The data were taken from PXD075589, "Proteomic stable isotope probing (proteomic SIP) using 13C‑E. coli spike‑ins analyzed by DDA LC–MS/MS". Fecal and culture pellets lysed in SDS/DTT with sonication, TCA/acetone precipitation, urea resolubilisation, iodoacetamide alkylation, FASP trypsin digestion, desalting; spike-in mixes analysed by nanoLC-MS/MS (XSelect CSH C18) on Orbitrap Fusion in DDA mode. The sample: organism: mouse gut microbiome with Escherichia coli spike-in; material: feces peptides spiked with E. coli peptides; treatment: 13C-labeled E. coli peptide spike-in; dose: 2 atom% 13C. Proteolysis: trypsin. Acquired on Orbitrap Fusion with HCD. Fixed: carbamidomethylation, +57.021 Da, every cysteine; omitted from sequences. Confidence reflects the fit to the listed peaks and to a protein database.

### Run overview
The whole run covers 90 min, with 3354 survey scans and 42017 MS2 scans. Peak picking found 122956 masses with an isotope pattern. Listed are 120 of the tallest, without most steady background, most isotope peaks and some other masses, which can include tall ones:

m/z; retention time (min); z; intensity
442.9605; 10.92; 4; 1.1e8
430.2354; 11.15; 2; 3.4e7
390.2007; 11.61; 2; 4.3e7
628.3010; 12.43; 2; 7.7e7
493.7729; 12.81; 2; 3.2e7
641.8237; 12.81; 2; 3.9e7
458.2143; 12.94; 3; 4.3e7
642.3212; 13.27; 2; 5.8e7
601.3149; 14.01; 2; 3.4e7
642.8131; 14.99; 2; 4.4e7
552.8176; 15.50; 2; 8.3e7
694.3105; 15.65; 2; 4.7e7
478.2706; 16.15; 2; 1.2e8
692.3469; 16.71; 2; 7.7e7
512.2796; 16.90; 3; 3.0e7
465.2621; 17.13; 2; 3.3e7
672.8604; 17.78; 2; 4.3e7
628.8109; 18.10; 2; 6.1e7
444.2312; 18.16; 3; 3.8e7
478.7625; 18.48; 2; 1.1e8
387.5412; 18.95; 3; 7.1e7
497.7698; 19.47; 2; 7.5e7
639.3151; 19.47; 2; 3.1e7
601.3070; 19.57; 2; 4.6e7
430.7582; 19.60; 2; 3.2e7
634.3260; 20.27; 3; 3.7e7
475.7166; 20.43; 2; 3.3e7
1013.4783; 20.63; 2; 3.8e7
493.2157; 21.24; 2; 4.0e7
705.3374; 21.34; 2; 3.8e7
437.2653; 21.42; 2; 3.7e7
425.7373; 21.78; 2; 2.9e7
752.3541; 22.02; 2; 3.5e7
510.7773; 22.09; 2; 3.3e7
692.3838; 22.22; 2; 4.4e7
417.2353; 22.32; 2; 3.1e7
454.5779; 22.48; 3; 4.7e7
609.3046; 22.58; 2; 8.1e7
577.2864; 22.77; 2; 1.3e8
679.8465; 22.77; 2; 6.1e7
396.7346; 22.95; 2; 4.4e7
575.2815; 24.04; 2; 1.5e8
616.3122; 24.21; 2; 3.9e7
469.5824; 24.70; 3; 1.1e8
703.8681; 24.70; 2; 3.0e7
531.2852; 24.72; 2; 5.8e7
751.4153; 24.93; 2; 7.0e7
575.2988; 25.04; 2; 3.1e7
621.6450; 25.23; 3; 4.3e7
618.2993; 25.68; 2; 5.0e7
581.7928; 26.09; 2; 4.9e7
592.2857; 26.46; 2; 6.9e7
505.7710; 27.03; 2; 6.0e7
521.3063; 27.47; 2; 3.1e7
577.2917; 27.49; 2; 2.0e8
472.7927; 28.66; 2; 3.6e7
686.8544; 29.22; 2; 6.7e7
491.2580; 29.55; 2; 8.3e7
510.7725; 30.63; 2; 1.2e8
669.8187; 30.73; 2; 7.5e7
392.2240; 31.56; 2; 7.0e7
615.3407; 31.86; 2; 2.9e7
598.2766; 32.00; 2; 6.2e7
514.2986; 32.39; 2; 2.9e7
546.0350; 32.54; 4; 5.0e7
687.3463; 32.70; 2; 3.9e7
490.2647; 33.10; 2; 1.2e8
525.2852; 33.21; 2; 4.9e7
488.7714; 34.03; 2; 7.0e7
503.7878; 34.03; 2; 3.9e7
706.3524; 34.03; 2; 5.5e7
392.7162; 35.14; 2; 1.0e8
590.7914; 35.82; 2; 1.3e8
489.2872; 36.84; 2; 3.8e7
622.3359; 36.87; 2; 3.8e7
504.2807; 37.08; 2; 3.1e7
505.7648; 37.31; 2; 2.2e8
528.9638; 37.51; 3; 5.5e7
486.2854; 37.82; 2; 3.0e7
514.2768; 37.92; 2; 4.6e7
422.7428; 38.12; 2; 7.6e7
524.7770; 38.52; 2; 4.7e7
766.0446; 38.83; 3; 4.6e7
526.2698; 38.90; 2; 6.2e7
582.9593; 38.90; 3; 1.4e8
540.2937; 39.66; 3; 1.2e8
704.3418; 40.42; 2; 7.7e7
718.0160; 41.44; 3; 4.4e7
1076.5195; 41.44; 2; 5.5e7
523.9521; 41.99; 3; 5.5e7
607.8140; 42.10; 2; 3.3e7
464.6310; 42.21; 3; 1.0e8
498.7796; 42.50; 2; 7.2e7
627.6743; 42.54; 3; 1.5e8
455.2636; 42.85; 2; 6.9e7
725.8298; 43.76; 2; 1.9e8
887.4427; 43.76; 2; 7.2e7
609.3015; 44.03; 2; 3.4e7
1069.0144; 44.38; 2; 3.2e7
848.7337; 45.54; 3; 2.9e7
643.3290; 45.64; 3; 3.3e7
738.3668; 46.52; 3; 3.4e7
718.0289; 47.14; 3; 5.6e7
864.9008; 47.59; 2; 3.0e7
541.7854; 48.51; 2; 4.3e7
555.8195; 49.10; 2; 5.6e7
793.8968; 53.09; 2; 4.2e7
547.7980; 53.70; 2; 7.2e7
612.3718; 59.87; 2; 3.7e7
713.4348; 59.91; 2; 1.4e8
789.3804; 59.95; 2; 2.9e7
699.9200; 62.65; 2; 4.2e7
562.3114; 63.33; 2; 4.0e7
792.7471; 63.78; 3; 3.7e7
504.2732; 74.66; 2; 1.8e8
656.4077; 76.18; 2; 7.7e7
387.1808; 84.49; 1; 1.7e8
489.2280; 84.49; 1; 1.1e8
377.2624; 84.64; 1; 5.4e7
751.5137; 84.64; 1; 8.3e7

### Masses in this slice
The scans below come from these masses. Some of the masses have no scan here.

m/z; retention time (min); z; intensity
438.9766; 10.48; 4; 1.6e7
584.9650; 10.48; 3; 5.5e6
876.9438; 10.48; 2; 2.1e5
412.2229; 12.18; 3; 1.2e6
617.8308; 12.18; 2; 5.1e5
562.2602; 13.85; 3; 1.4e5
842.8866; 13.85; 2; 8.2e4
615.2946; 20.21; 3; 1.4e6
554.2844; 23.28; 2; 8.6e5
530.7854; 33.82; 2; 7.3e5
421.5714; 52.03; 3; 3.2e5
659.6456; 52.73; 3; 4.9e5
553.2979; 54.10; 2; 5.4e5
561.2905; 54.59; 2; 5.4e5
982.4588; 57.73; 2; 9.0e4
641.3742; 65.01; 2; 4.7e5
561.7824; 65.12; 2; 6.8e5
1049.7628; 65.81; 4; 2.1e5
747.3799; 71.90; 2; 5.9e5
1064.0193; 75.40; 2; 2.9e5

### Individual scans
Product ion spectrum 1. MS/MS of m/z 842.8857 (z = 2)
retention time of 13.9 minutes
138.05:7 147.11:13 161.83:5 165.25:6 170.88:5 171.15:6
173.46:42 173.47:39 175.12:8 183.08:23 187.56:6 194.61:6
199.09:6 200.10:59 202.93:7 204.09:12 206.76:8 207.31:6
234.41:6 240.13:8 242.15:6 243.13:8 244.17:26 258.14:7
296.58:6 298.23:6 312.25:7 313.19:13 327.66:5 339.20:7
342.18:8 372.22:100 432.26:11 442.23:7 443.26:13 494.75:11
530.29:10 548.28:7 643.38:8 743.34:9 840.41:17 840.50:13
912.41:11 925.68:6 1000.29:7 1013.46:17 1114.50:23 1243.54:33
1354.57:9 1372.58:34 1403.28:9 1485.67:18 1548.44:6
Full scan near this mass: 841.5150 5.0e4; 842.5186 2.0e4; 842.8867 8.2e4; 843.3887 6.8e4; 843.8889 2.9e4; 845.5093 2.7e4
Assigned peaks:
- y1 +K, 147.11
- y3 +RE, 432.26
- y7, 912.41
- y8 +T, 1013.46
- y9 +T, 1114.50
- y10 +Q(+0.98), 1243.54
- y11 +E, 1372.58
- y12 +I, 1485.67
- y12++, 743.34
- b2 +AQ, 200.10
- b3 +I, 313.19
- b4 +E, 442.23
- y2-H2O, 258.14
- y11-H2O, 1354.57
- b2-NH3, 183.08
What it could be:
1. AQIEQ(+0.98)TTSDYDREK	very high

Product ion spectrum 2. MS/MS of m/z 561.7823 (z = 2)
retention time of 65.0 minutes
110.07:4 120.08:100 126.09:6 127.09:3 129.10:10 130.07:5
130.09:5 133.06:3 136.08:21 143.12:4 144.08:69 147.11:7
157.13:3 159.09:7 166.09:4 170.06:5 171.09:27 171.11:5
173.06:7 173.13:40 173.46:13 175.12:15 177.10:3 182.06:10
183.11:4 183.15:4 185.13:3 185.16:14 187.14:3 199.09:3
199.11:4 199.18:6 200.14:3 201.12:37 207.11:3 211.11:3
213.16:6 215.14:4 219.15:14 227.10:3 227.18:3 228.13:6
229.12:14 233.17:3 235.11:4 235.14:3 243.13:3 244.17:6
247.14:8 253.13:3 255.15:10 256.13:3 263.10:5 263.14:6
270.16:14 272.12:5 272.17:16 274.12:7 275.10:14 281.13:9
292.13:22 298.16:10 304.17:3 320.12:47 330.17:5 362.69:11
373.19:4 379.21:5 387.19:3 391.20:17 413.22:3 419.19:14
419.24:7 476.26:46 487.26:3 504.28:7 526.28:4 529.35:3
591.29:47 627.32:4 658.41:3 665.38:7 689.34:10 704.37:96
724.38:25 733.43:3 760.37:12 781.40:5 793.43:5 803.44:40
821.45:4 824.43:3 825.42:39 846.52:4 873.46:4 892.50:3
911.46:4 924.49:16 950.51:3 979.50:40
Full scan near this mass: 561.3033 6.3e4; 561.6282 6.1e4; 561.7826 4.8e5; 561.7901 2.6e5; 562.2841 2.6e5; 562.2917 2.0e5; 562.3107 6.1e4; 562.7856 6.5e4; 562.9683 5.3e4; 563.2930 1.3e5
Assigned peaks:
- y1 +R, 175.12
- y2 +P, 272.17
- y3 +F, 419.24
- y4 +G, 476.26
- y5 +D, 591.29
- y6 +L, 704.37
- y7 +V, 803.44
- y8 +F, 950.51
- b2 +N(+0.98)G, 173.06
- b3 +F, 320.12
- b4 +V, 419.19
- y2-NH3, 255.15
- a3, 292.13
- a4, 391.20
- GFV internal, 304.17
- imm F, 120.08
What it could be:
1. N(+0.98)GFVLDGFPR	very high

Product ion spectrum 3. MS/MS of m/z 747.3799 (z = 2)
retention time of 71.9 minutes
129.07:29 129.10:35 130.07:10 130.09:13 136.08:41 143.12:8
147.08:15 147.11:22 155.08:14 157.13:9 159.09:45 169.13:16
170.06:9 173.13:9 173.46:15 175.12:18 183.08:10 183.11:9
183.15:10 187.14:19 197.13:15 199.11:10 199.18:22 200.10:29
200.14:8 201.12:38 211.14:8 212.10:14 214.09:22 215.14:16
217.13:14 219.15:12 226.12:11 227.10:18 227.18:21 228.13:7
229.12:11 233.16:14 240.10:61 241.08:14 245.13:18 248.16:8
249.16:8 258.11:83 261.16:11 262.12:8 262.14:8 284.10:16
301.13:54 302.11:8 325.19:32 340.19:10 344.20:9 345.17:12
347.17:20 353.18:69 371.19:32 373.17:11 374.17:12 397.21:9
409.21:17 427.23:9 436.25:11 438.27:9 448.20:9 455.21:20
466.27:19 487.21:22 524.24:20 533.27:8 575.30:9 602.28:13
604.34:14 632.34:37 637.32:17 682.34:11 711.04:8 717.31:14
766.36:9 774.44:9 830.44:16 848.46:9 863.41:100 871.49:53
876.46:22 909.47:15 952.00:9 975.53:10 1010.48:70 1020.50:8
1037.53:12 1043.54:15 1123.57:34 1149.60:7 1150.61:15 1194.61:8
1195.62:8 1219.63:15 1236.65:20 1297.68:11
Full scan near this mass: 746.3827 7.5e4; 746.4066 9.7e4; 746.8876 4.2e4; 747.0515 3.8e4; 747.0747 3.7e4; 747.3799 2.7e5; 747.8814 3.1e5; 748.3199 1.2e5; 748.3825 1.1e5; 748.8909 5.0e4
Assigned peaks:
- y1 +K, 147.11
- y2 +D, 262.14
- y3 +F, 409.21
- y4 +D, 524.24
- y5 +I, 637.32
- y6 +E, 766.36
- y7 +P, 863.41
- y8 +F, 1010.48
- y9 +I, 1123.57
- y10 +I, 1236.65
- b2 +EQ, 258.11
- b3 +I, 371.19
- y1-H2O, 129.10
- y1-NH3, 130.09
- y10-NH3, 1219.63
- b2-H2O, 240.10
- b2-NH3, 241.08
- b3-H2O, 353.18
- b4-H2O, 466.27
- PEI internal, 340.19
- FPE internal, 374.17
- PEID internal, 455.21
- PEIDF internal, 602.28
- PEIDFD internal, 717.31
What it could be:
1. EQIIFPEIDFDK	moderate
2. EQLIFPEIDFDK	very low

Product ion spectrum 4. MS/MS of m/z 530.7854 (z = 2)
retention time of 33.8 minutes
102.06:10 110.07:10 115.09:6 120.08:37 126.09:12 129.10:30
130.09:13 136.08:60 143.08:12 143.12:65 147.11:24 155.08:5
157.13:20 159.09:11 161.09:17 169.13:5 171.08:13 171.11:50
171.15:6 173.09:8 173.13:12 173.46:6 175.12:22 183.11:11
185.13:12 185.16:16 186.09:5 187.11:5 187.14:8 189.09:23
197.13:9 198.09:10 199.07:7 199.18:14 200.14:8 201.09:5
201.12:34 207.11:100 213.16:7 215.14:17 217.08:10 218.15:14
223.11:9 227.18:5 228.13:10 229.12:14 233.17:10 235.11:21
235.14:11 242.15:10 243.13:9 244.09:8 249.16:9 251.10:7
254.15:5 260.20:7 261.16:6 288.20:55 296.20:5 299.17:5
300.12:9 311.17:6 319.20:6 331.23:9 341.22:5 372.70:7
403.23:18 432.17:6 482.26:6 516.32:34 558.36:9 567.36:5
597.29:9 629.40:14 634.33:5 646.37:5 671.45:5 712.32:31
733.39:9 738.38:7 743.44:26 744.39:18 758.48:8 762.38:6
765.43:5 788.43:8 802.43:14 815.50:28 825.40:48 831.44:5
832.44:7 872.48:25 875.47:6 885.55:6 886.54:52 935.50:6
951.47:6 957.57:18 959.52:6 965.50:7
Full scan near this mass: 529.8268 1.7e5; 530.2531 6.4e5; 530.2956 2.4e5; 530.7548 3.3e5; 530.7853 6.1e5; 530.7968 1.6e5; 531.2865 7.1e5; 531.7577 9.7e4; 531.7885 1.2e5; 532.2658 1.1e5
Assigned peaks:
- y1 +R, 175.12
- y2 +L, 288.20
- y3 +D, 403.23
- y4 +I, 516.32
- y5 +I, 629.40
- y6 +N, 743.44
- y7 +E, 872.48
- y8 +S, 959.52
- b2 +TS, 189.09
- b4 +EN, 432.17
- b2-H2O, 171.08
- b3-H2O, 300.12
- a2, 161.09
- imm E, 102.06
What it could be:
1. TSENIIDLR	very high

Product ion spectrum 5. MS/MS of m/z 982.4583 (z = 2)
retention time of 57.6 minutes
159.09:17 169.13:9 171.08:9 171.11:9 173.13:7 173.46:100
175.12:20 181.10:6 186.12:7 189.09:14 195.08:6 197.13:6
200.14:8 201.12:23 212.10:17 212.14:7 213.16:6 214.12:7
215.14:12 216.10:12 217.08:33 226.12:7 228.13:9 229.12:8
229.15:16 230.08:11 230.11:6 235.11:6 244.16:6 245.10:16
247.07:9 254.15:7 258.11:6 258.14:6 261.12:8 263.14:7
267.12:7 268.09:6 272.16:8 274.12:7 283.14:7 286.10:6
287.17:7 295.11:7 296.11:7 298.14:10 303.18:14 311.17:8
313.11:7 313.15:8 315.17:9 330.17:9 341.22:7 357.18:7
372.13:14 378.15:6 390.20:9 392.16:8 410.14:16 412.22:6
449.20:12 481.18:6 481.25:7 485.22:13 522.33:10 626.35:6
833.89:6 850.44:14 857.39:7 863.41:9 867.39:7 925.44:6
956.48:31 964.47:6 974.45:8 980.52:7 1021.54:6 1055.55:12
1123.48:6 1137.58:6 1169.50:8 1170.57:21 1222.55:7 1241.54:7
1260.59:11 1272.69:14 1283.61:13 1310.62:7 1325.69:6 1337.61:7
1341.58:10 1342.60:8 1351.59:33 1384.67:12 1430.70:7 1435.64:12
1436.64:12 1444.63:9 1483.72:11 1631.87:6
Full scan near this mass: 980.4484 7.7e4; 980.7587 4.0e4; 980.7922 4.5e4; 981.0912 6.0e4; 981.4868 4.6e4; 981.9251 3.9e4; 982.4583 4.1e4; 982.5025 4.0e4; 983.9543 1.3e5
Assigned peaks:
- y1 +R, 175.12
- y8, 956.48
- y9 +V, 1055.55
- y10 +D, 1170.57
- y12 +DV, 1384.67
- b2 +MD, 247.07
- b3 +Y, 410.14
- b4 +A, 481.18
What it could be:
1. MDYAVDVDVPDENIVNR	high

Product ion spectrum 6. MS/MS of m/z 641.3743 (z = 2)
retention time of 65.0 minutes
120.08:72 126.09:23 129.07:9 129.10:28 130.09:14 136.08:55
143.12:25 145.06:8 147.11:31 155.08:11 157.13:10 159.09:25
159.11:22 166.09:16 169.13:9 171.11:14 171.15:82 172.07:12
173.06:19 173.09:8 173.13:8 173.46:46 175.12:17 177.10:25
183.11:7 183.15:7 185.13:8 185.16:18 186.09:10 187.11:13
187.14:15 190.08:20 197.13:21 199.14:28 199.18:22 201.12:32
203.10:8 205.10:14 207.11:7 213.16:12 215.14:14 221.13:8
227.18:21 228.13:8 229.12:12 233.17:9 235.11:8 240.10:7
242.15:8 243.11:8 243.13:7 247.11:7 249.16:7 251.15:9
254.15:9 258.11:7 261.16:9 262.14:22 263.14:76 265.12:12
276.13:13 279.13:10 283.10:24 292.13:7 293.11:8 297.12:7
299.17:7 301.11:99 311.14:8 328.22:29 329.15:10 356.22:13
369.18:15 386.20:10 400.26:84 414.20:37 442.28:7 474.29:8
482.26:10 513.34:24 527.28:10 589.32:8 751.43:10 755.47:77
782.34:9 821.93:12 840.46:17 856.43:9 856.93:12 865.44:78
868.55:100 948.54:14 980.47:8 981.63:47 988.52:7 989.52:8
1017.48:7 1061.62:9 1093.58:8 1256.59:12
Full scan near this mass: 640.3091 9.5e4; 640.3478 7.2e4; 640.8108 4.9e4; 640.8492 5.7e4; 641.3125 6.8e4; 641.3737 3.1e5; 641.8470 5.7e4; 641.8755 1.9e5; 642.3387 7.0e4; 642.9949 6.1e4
Assigned peaks:
- y1 +K, 147.11
- y4 +PGV, 400.26
- y5 +L, 513.34
- y7 +LE, 755.47
- y8 +L, 868.55
- y9 +I, 981.63
- b2 +DG, 173.06
- b3 +Q, 301.11
- b4 +I, 414.20
- b5 +L, 527.28
- y1-H2O, 129.10
- y1-NH3, 130.09
- b3-H2O, 283.10
- a2, 145.06
- a4, 386.20
- PGV internal, 254.15
- GQI internal, 299.17
- LLE internal, 356.22
What it could be:
1. DGQILLELPGVK	very high

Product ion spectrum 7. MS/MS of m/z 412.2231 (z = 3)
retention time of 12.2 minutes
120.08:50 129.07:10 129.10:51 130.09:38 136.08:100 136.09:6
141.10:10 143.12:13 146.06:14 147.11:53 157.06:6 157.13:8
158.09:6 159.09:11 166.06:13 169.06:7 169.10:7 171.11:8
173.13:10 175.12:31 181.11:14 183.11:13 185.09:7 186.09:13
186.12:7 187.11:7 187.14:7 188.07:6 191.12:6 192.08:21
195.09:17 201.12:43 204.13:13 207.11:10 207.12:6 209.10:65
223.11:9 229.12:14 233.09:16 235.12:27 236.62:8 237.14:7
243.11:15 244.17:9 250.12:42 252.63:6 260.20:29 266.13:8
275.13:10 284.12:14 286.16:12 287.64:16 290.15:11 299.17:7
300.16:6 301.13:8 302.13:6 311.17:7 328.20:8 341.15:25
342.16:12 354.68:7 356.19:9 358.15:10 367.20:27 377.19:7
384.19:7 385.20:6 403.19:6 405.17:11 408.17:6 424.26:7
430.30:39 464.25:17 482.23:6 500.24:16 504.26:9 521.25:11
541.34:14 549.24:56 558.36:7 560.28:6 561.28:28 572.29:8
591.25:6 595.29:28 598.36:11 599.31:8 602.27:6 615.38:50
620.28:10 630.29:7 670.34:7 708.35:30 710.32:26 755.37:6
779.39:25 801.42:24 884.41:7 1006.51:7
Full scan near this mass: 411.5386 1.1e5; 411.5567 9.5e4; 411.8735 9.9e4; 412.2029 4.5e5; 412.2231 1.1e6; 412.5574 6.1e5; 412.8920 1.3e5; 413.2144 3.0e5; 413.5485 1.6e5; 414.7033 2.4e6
Assigned peaks:
- y1 +K, 147.11
- y2 +I, 260.20
- y3++ +L, 187.14
- y4 +G, 430.30
- y5 +Q, 558.36
- y6 +G, 615.38
- b2 +AH, 209.10
- b4 +PA, 377.19
- b6 +DG, 549.24
- b6++, 275.13
- b7 +A, 620.28
- b9++ +GQ, 403.19
- y1-H2O, 129.10
- y1-NH3, 130.09
- y5-NH3, 541.34
- y6-NH3, 598.36
- b7-H2O, 602.27
- a2, 181.11
- a6, 521.25
- GAG internal, 186.09
- GQG internal, 243.11
- PAD internal, 284.12
- QGL internal, 299.17
- PADG internal, 341.15
- GQGL internal, 356.19
What it could be:
1. AHPADGAGQGLIK	very high

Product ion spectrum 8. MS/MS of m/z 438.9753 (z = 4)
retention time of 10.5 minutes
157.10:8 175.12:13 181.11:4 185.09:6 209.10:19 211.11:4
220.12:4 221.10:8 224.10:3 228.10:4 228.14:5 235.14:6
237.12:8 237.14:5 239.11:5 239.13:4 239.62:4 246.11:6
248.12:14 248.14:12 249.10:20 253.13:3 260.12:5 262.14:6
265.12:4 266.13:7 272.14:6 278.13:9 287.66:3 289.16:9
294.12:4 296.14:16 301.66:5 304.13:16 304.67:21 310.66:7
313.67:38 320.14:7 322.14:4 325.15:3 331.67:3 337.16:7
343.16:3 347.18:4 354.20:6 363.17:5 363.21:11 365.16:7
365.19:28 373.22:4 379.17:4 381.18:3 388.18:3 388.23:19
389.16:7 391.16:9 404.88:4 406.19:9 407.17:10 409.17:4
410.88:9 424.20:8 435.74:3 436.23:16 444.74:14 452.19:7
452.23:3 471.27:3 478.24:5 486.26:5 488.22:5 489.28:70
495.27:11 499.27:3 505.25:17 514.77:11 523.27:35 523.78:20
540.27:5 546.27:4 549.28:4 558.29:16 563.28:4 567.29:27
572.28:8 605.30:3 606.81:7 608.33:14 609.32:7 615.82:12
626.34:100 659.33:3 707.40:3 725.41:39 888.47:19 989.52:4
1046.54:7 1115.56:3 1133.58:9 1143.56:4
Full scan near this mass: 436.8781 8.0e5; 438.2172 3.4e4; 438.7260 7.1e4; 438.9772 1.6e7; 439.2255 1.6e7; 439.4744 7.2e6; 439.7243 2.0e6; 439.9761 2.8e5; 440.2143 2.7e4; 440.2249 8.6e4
Assigned peaks:
- y1 +R, 175.12
- y2 +N, 289.16
- y3 +V, 388.23
- y4 +T, 489.28
- y5 +H, 626.34
- y5++, 313.67
- y6 +V, 725.41
- y6++, 363.21
- y7 +Y, 888.47
- y7++, 444.74
- y8 +T, 989.52
- y8++, 495.27
- y9 +G, 1046.54
- y9++, 523.78
- y10 +S, 1133.58
- y10++, 567.29
- y11++ +P, 615.82
- y11+++, 410.88
- y12++ +S, 659.33
- b2 +VQ, 228.14
- b3 +H, 365.19
- b4 +A, 436.23
- b5 +S, 523.27
- b5++, 262.14
- b6++ +P, 310.66
- y2-NH3, 272.14
- y4-H2O, 471.27
- y5-H2O, 608.33
- y5-H2O++, 304.67
- y6-H2O, 707.40
- y6-H2O++, 354.20
- y7-H2O++, 435.74
- y8-H2O++, 486.26
- y9-H2O++, 514.77
- y10-H2O, 1115.56
- y10-H2O++, 558.29
- y11-H2O++, 606.81
- b2-NH3, 211.11
- b3-H2O, 347.18
- b5-H2O, 505.25
- b5-H2O++, 253.13
- b6-H2O++, 301.66
- SP-CO internal, 157.10
- HA-CO internal, 181.11
- SP internal, 185.09
- HA internal, 209.10
- HT-H2O internal, 221.10
- SGT-H2O internal, 228.10
- TY-CO internal, 237.12
- VH internal, 237.14
- HT internal, 239.11
- SGT internal, 246.11
- TY internal, 265.12
- QH internal, 266.13
- HAS-H2O internal, 278.13
- HAS internal, 296.14
- GTY-H2O internal, 304.13
- GTY internal, 322.14
- QHA internal, 337.16
- ASPS internal, 343.16
- SGTY internal, 409.17
- QHAS internal, 424.20
- HTVN internal, 452.23
- PSGTYV internal, 605.30
What it could be:
1. VQHASPSGTYVHTVNR	very high

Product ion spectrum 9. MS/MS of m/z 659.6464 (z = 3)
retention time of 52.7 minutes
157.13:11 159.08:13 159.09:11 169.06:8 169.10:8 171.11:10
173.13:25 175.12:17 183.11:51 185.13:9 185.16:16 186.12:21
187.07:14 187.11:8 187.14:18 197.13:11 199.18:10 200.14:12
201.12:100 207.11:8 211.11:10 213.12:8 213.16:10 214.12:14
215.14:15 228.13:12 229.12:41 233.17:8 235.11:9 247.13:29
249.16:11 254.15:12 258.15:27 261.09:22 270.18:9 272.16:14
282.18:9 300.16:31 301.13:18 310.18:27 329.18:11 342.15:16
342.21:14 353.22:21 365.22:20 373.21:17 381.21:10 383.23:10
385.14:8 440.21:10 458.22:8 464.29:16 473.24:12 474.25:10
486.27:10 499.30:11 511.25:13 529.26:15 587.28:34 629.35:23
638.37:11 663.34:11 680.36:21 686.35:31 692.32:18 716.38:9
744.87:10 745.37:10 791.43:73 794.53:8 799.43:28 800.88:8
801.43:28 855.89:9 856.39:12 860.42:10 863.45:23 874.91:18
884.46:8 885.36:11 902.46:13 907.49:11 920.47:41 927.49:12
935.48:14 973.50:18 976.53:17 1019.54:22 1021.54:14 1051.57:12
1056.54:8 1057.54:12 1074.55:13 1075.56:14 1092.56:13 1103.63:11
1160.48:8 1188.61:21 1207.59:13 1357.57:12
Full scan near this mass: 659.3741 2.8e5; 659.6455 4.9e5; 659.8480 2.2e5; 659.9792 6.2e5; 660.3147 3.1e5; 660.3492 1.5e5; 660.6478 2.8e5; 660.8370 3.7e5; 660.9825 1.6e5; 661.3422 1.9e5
Assigned peaks:
- y2 +YK, 310.18
- y3 +Y, 473.24
- y4 +N, 587.28
- y5 +V, 686.35
- y6 +L, 799.43
- y7 +Q, 927.49
- y8 +F, 1074.55
- y9 +N, 1188.61
- y10++ +H, 663.34
- y11++ +Y, 744.87
- y13++ +ME, 874.91
- b2 +EV, 229.12
- y8-NH3, 1057.54
- y12-NH3++, 800.88
- b2-H2O, 211.11
- b3-H2O, 342.15
- b7-H2O, 885.36
- b9-H2O, 1160.48
- a2, 201.12
- y11++ M+1, 745.37
- y8 M+1, 1075.56
What it could be:
1. EVMEYHNFQLVNYYK	very high

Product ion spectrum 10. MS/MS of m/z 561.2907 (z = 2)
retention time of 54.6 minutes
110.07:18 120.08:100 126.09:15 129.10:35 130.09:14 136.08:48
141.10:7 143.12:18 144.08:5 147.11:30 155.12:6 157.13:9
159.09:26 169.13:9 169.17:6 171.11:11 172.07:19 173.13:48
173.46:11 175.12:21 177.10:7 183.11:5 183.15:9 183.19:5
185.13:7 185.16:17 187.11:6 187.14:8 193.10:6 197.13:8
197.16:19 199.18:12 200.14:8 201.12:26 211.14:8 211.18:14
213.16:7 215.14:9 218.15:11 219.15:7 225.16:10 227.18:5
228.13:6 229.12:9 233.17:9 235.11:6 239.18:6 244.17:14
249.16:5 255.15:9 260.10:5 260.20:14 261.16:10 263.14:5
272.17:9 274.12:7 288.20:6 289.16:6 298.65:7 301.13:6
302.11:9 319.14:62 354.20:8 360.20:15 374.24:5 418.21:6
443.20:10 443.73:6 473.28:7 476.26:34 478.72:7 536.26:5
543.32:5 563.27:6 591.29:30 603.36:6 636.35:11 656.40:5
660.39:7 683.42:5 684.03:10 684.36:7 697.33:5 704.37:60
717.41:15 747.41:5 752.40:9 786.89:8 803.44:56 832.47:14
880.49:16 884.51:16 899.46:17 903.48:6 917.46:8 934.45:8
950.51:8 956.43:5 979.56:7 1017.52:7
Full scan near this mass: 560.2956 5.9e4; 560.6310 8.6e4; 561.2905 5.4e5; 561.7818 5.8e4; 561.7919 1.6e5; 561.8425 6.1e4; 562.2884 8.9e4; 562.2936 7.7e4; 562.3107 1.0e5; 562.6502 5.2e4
Against scan 2, this peptide measures about 0.98 Da lighter. The peaks in common include that scan's y1, y2, y4, y5, y6, y7 and y8. Moved by the same mass: scan 2's b2 to 172.07, b3 to 319.14, b4 to 418.21.
Assigned peaks:
- y1 +R, 175.12
- y2 +P, 272.17
- y4 +GF, 476.26
- y5 +D, 591.29
- y6 +L, 704.37
- y7 +V, 803.44
- y8 +F, 950.51
- b2 +NG, 172.07
- b3 +F, 319.14
- b4 +V, 418.21
- y2-NH3, 255.15
- b3-H2O, 301.13
- b3-NH3, 302.11
- a2, 144.08
- imm F, 120.08
What it could be:
1. NGFVLDGFPR	very high

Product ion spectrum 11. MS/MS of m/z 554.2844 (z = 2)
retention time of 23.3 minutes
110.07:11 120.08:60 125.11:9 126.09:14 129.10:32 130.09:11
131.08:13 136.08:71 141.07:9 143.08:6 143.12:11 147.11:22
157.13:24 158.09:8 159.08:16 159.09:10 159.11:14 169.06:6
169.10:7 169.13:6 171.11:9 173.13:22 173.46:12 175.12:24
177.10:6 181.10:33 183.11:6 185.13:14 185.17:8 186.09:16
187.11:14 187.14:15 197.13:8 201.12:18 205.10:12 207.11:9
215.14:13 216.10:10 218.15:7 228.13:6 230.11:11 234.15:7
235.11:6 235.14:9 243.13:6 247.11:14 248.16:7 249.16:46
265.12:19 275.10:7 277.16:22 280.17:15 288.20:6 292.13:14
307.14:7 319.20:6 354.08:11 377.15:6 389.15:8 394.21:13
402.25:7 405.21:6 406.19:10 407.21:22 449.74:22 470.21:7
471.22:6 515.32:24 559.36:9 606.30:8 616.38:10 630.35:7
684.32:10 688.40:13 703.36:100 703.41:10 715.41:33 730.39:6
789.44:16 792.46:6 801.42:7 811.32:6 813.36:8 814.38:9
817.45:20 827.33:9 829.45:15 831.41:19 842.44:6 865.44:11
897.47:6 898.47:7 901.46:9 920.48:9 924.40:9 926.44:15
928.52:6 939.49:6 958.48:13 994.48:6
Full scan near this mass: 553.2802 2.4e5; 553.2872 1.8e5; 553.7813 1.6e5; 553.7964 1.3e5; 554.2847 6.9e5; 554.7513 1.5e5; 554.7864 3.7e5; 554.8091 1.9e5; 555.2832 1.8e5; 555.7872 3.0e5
Assigned peaks:
- y1 +R, 175.12
- y3 +AC, 406.19
- y5 +SL, 606.30
- y6 +P, 703.36
- y7 +Q, 831.41
- y8 +Y, 994.48
- b2 +IY, 277.16
- b3 +Q, 405.21
- y1-NH3, 158.09
- y7-NH3, 814.38
- y7-H2O++, 407.21
- a2, 249.16
- imm Y, 136.08
What it could be:
1. IYQPSLACR	very high

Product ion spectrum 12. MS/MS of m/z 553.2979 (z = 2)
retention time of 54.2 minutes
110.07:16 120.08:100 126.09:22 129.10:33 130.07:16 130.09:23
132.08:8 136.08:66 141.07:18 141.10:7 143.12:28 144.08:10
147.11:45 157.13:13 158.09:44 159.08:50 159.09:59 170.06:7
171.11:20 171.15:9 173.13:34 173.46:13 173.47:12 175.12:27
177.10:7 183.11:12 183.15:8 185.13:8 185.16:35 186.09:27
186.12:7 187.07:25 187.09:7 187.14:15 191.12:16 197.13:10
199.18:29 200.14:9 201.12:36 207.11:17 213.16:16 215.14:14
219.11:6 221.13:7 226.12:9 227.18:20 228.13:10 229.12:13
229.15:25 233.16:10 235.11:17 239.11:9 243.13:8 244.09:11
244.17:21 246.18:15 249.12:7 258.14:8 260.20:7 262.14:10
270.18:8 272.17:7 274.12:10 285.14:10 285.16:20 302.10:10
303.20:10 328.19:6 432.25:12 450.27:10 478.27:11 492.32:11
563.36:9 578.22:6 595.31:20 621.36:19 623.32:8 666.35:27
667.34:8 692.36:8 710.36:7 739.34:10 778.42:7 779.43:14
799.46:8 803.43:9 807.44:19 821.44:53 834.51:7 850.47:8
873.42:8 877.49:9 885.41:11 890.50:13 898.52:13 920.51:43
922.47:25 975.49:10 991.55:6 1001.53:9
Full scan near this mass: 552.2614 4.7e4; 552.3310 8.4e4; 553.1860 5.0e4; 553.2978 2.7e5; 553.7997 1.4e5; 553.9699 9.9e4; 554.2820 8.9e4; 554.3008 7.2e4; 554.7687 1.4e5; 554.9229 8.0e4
Assigned peaks:
- y1 +K, 147.11
- y2 +V, 246.18
- y3 +G, 303.20
- y4 +F, 450.27
- y5 +I, 563.36
- y7 +EE, 821.44
- y8 +V, 920.51
- y9 +A, 991.55
- b2 +NA, 186.09
- b3 +V, 285.16
- y1-H2O, 129.10
- y1-NH3, 130.09
- y2-NH3, 229.15
- y7-H2O, 803.43
- a2, 158.09
- imm F, 120.08
What it could be:
1. NAVEEIFGVK	very high

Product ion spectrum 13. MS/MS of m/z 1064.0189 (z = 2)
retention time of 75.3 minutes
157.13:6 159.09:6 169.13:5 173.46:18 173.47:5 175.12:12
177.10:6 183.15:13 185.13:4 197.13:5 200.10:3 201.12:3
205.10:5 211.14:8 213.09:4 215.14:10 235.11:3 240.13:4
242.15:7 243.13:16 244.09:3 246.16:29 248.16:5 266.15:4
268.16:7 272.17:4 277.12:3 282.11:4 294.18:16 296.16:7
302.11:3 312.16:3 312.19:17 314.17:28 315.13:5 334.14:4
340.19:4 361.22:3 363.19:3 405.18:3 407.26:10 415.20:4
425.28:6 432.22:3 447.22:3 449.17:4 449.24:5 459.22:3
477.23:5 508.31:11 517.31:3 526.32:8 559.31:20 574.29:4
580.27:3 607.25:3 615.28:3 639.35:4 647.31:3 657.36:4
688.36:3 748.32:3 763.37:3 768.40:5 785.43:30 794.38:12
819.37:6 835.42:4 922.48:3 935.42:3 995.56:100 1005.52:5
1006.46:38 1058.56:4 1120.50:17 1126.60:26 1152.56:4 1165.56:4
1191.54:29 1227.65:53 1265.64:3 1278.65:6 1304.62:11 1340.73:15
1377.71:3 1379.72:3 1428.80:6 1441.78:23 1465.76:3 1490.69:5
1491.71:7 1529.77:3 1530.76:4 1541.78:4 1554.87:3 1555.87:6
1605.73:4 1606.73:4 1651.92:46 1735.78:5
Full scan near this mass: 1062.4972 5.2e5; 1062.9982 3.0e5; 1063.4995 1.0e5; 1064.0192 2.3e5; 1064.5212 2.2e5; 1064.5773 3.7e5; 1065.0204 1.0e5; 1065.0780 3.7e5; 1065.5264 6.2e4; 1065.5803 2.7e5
Assigned peaks:
- y2 +TK, 248.16
- y3 +D, 363.19
- y5 +PV, 559.31
- y6 +E, 688.36
- y7 +F, 835.42
- y9 +GL, 1005.52
- y10 +M(+15.99), 1152.56
- y11 +L, 1265.64
- b2 +AQ, 200.10
- b3 +D, 315.13
- y13-CH4SO, 1465.76
- b6-H2O, 580.27
What it could be:
1. AQDPSVTYLM(+15.99)GLFEPVDTK	high

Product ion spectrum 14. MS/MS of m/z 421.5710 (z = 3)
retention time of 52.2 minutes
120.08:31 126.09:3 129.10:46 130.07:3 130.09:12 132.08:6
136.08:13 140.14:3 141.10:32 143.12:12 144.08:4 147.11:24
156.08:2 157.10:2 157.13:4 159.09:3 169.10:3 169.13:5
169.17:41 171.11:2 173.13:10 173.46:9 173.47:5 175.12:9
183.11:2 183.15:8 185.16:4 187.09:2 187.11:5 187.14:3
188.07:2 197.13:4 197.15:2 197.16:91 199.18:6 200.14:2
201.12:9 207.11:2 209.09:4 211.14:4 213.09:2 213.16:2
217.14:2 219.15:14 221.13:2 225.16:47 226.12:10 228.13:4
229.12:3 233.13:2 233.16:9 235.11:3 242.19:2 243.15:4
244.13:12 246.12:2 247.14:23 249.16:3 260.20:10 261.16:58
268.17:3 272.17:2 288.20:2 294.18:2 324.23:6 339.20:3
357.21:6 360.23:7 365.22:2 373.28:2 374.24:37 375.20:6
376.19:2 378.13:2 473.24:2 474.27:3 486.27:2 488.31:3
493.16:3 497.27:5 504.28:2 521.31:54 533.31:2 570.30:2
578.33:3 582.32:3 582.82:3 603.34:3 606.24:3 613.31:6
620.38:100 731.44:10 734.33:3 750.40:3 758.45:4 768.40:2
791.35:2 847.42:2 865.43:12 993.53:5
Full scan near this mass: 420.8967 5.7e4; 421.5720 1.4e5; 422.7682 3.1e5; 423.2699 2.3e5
Assigned peaks:
- y1 +K, 147.11
- y2 +I, 260.20
- y3 +I, 373.28
- y3++, 187.14
- y4 +D, 488.31
- y6 +FD, 750.40
- y7 +D, 865.43
- y8 +K, 993.53
- y8++, 497.27
- y10++ +GI, 582.32
- b2 +VG, 157.10
- y1-NH3, 130.09
- y7-H2O, 847.42
- a2, 129.10
- a3, 242.19
- imm F, 120.08
- y10++ M+1, 582.82
What it could be:
1. VGIKDFDDIIK	very high

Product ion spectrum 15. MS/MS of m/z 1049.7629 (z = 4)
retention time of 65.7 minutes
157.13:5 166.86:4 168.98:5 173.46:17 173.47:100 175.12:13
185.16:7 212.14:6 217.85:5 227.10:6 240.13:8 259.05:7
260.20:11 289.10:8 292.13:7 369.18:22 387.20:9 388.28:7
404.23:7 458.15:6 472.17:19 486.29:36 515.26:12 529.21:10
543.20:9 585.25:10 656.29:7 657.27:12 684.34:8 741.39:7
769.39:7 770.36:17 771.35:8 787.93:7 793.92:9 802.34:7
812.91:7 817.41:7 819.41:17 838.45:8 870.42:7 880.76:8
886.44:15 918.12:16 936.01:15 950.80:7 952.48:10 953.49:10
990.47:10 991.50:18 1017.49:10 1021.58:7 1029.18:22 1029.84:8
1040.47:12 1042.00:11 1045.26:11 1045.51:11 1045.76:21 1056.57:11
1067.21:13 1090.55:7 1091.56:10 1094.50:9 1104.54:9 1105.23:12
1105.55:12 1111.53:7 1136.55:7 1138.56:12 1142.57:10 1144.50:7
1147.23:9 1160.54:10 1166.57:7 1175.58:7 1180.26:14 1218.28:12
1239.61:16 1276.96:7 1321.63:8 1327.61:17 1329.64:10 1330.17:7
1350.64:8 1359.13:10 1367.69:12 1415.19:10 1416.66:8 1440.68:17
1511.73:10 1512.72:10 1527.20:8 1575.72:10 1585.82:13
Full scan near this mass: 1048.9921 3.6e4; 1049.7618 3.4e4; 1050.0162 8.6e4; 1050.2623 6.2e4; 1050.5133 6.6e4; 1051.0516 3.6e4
Assigned peaks: nothing assigned
What it could be: unknown

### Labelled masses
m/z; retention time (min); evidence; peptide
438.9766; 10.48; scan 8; VQHASPSGTYVHTVNR
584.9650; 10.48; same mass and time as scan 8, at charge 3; VQHASPSGTYVHTVNR
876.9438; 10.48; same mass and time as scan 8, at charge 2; VQHASPSGTYVHTVNR
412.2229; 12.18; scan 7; AHPADGAGQGLIK
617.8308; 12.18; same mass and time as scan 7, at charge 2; AHPADGAGQGLIK
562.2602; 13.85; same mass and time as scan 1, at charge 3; AQIEQ(+0.98)TTSDYDREK
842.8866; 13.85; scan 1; AQIEQ(+0.98)TTSDYDREK
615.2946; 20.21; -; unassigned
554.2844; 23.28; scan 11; IYQPSLACR
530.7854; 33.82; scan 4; TSENIIDLR
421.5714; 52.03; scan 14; VGIKDFDDIIK
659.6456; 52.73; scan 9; EVMEYHNFQLVNYYK
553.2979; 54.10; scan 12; NAVEEIFGVK
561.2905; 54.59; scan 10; NGFVLDGFPR
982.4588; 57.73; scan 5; MDYAVDVDVPDENIVNR
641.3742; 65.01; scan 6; DGQILLELPGVK
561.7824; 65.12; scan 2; N(+0.98)GFVLDGFPR
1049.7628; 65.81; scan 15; unassigned
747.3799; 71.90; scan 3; EQIIFPEIDFDK (I or L uncertain)
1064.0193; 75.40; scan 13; AQDPSVTYLM(+15.99)GLFEPVDTK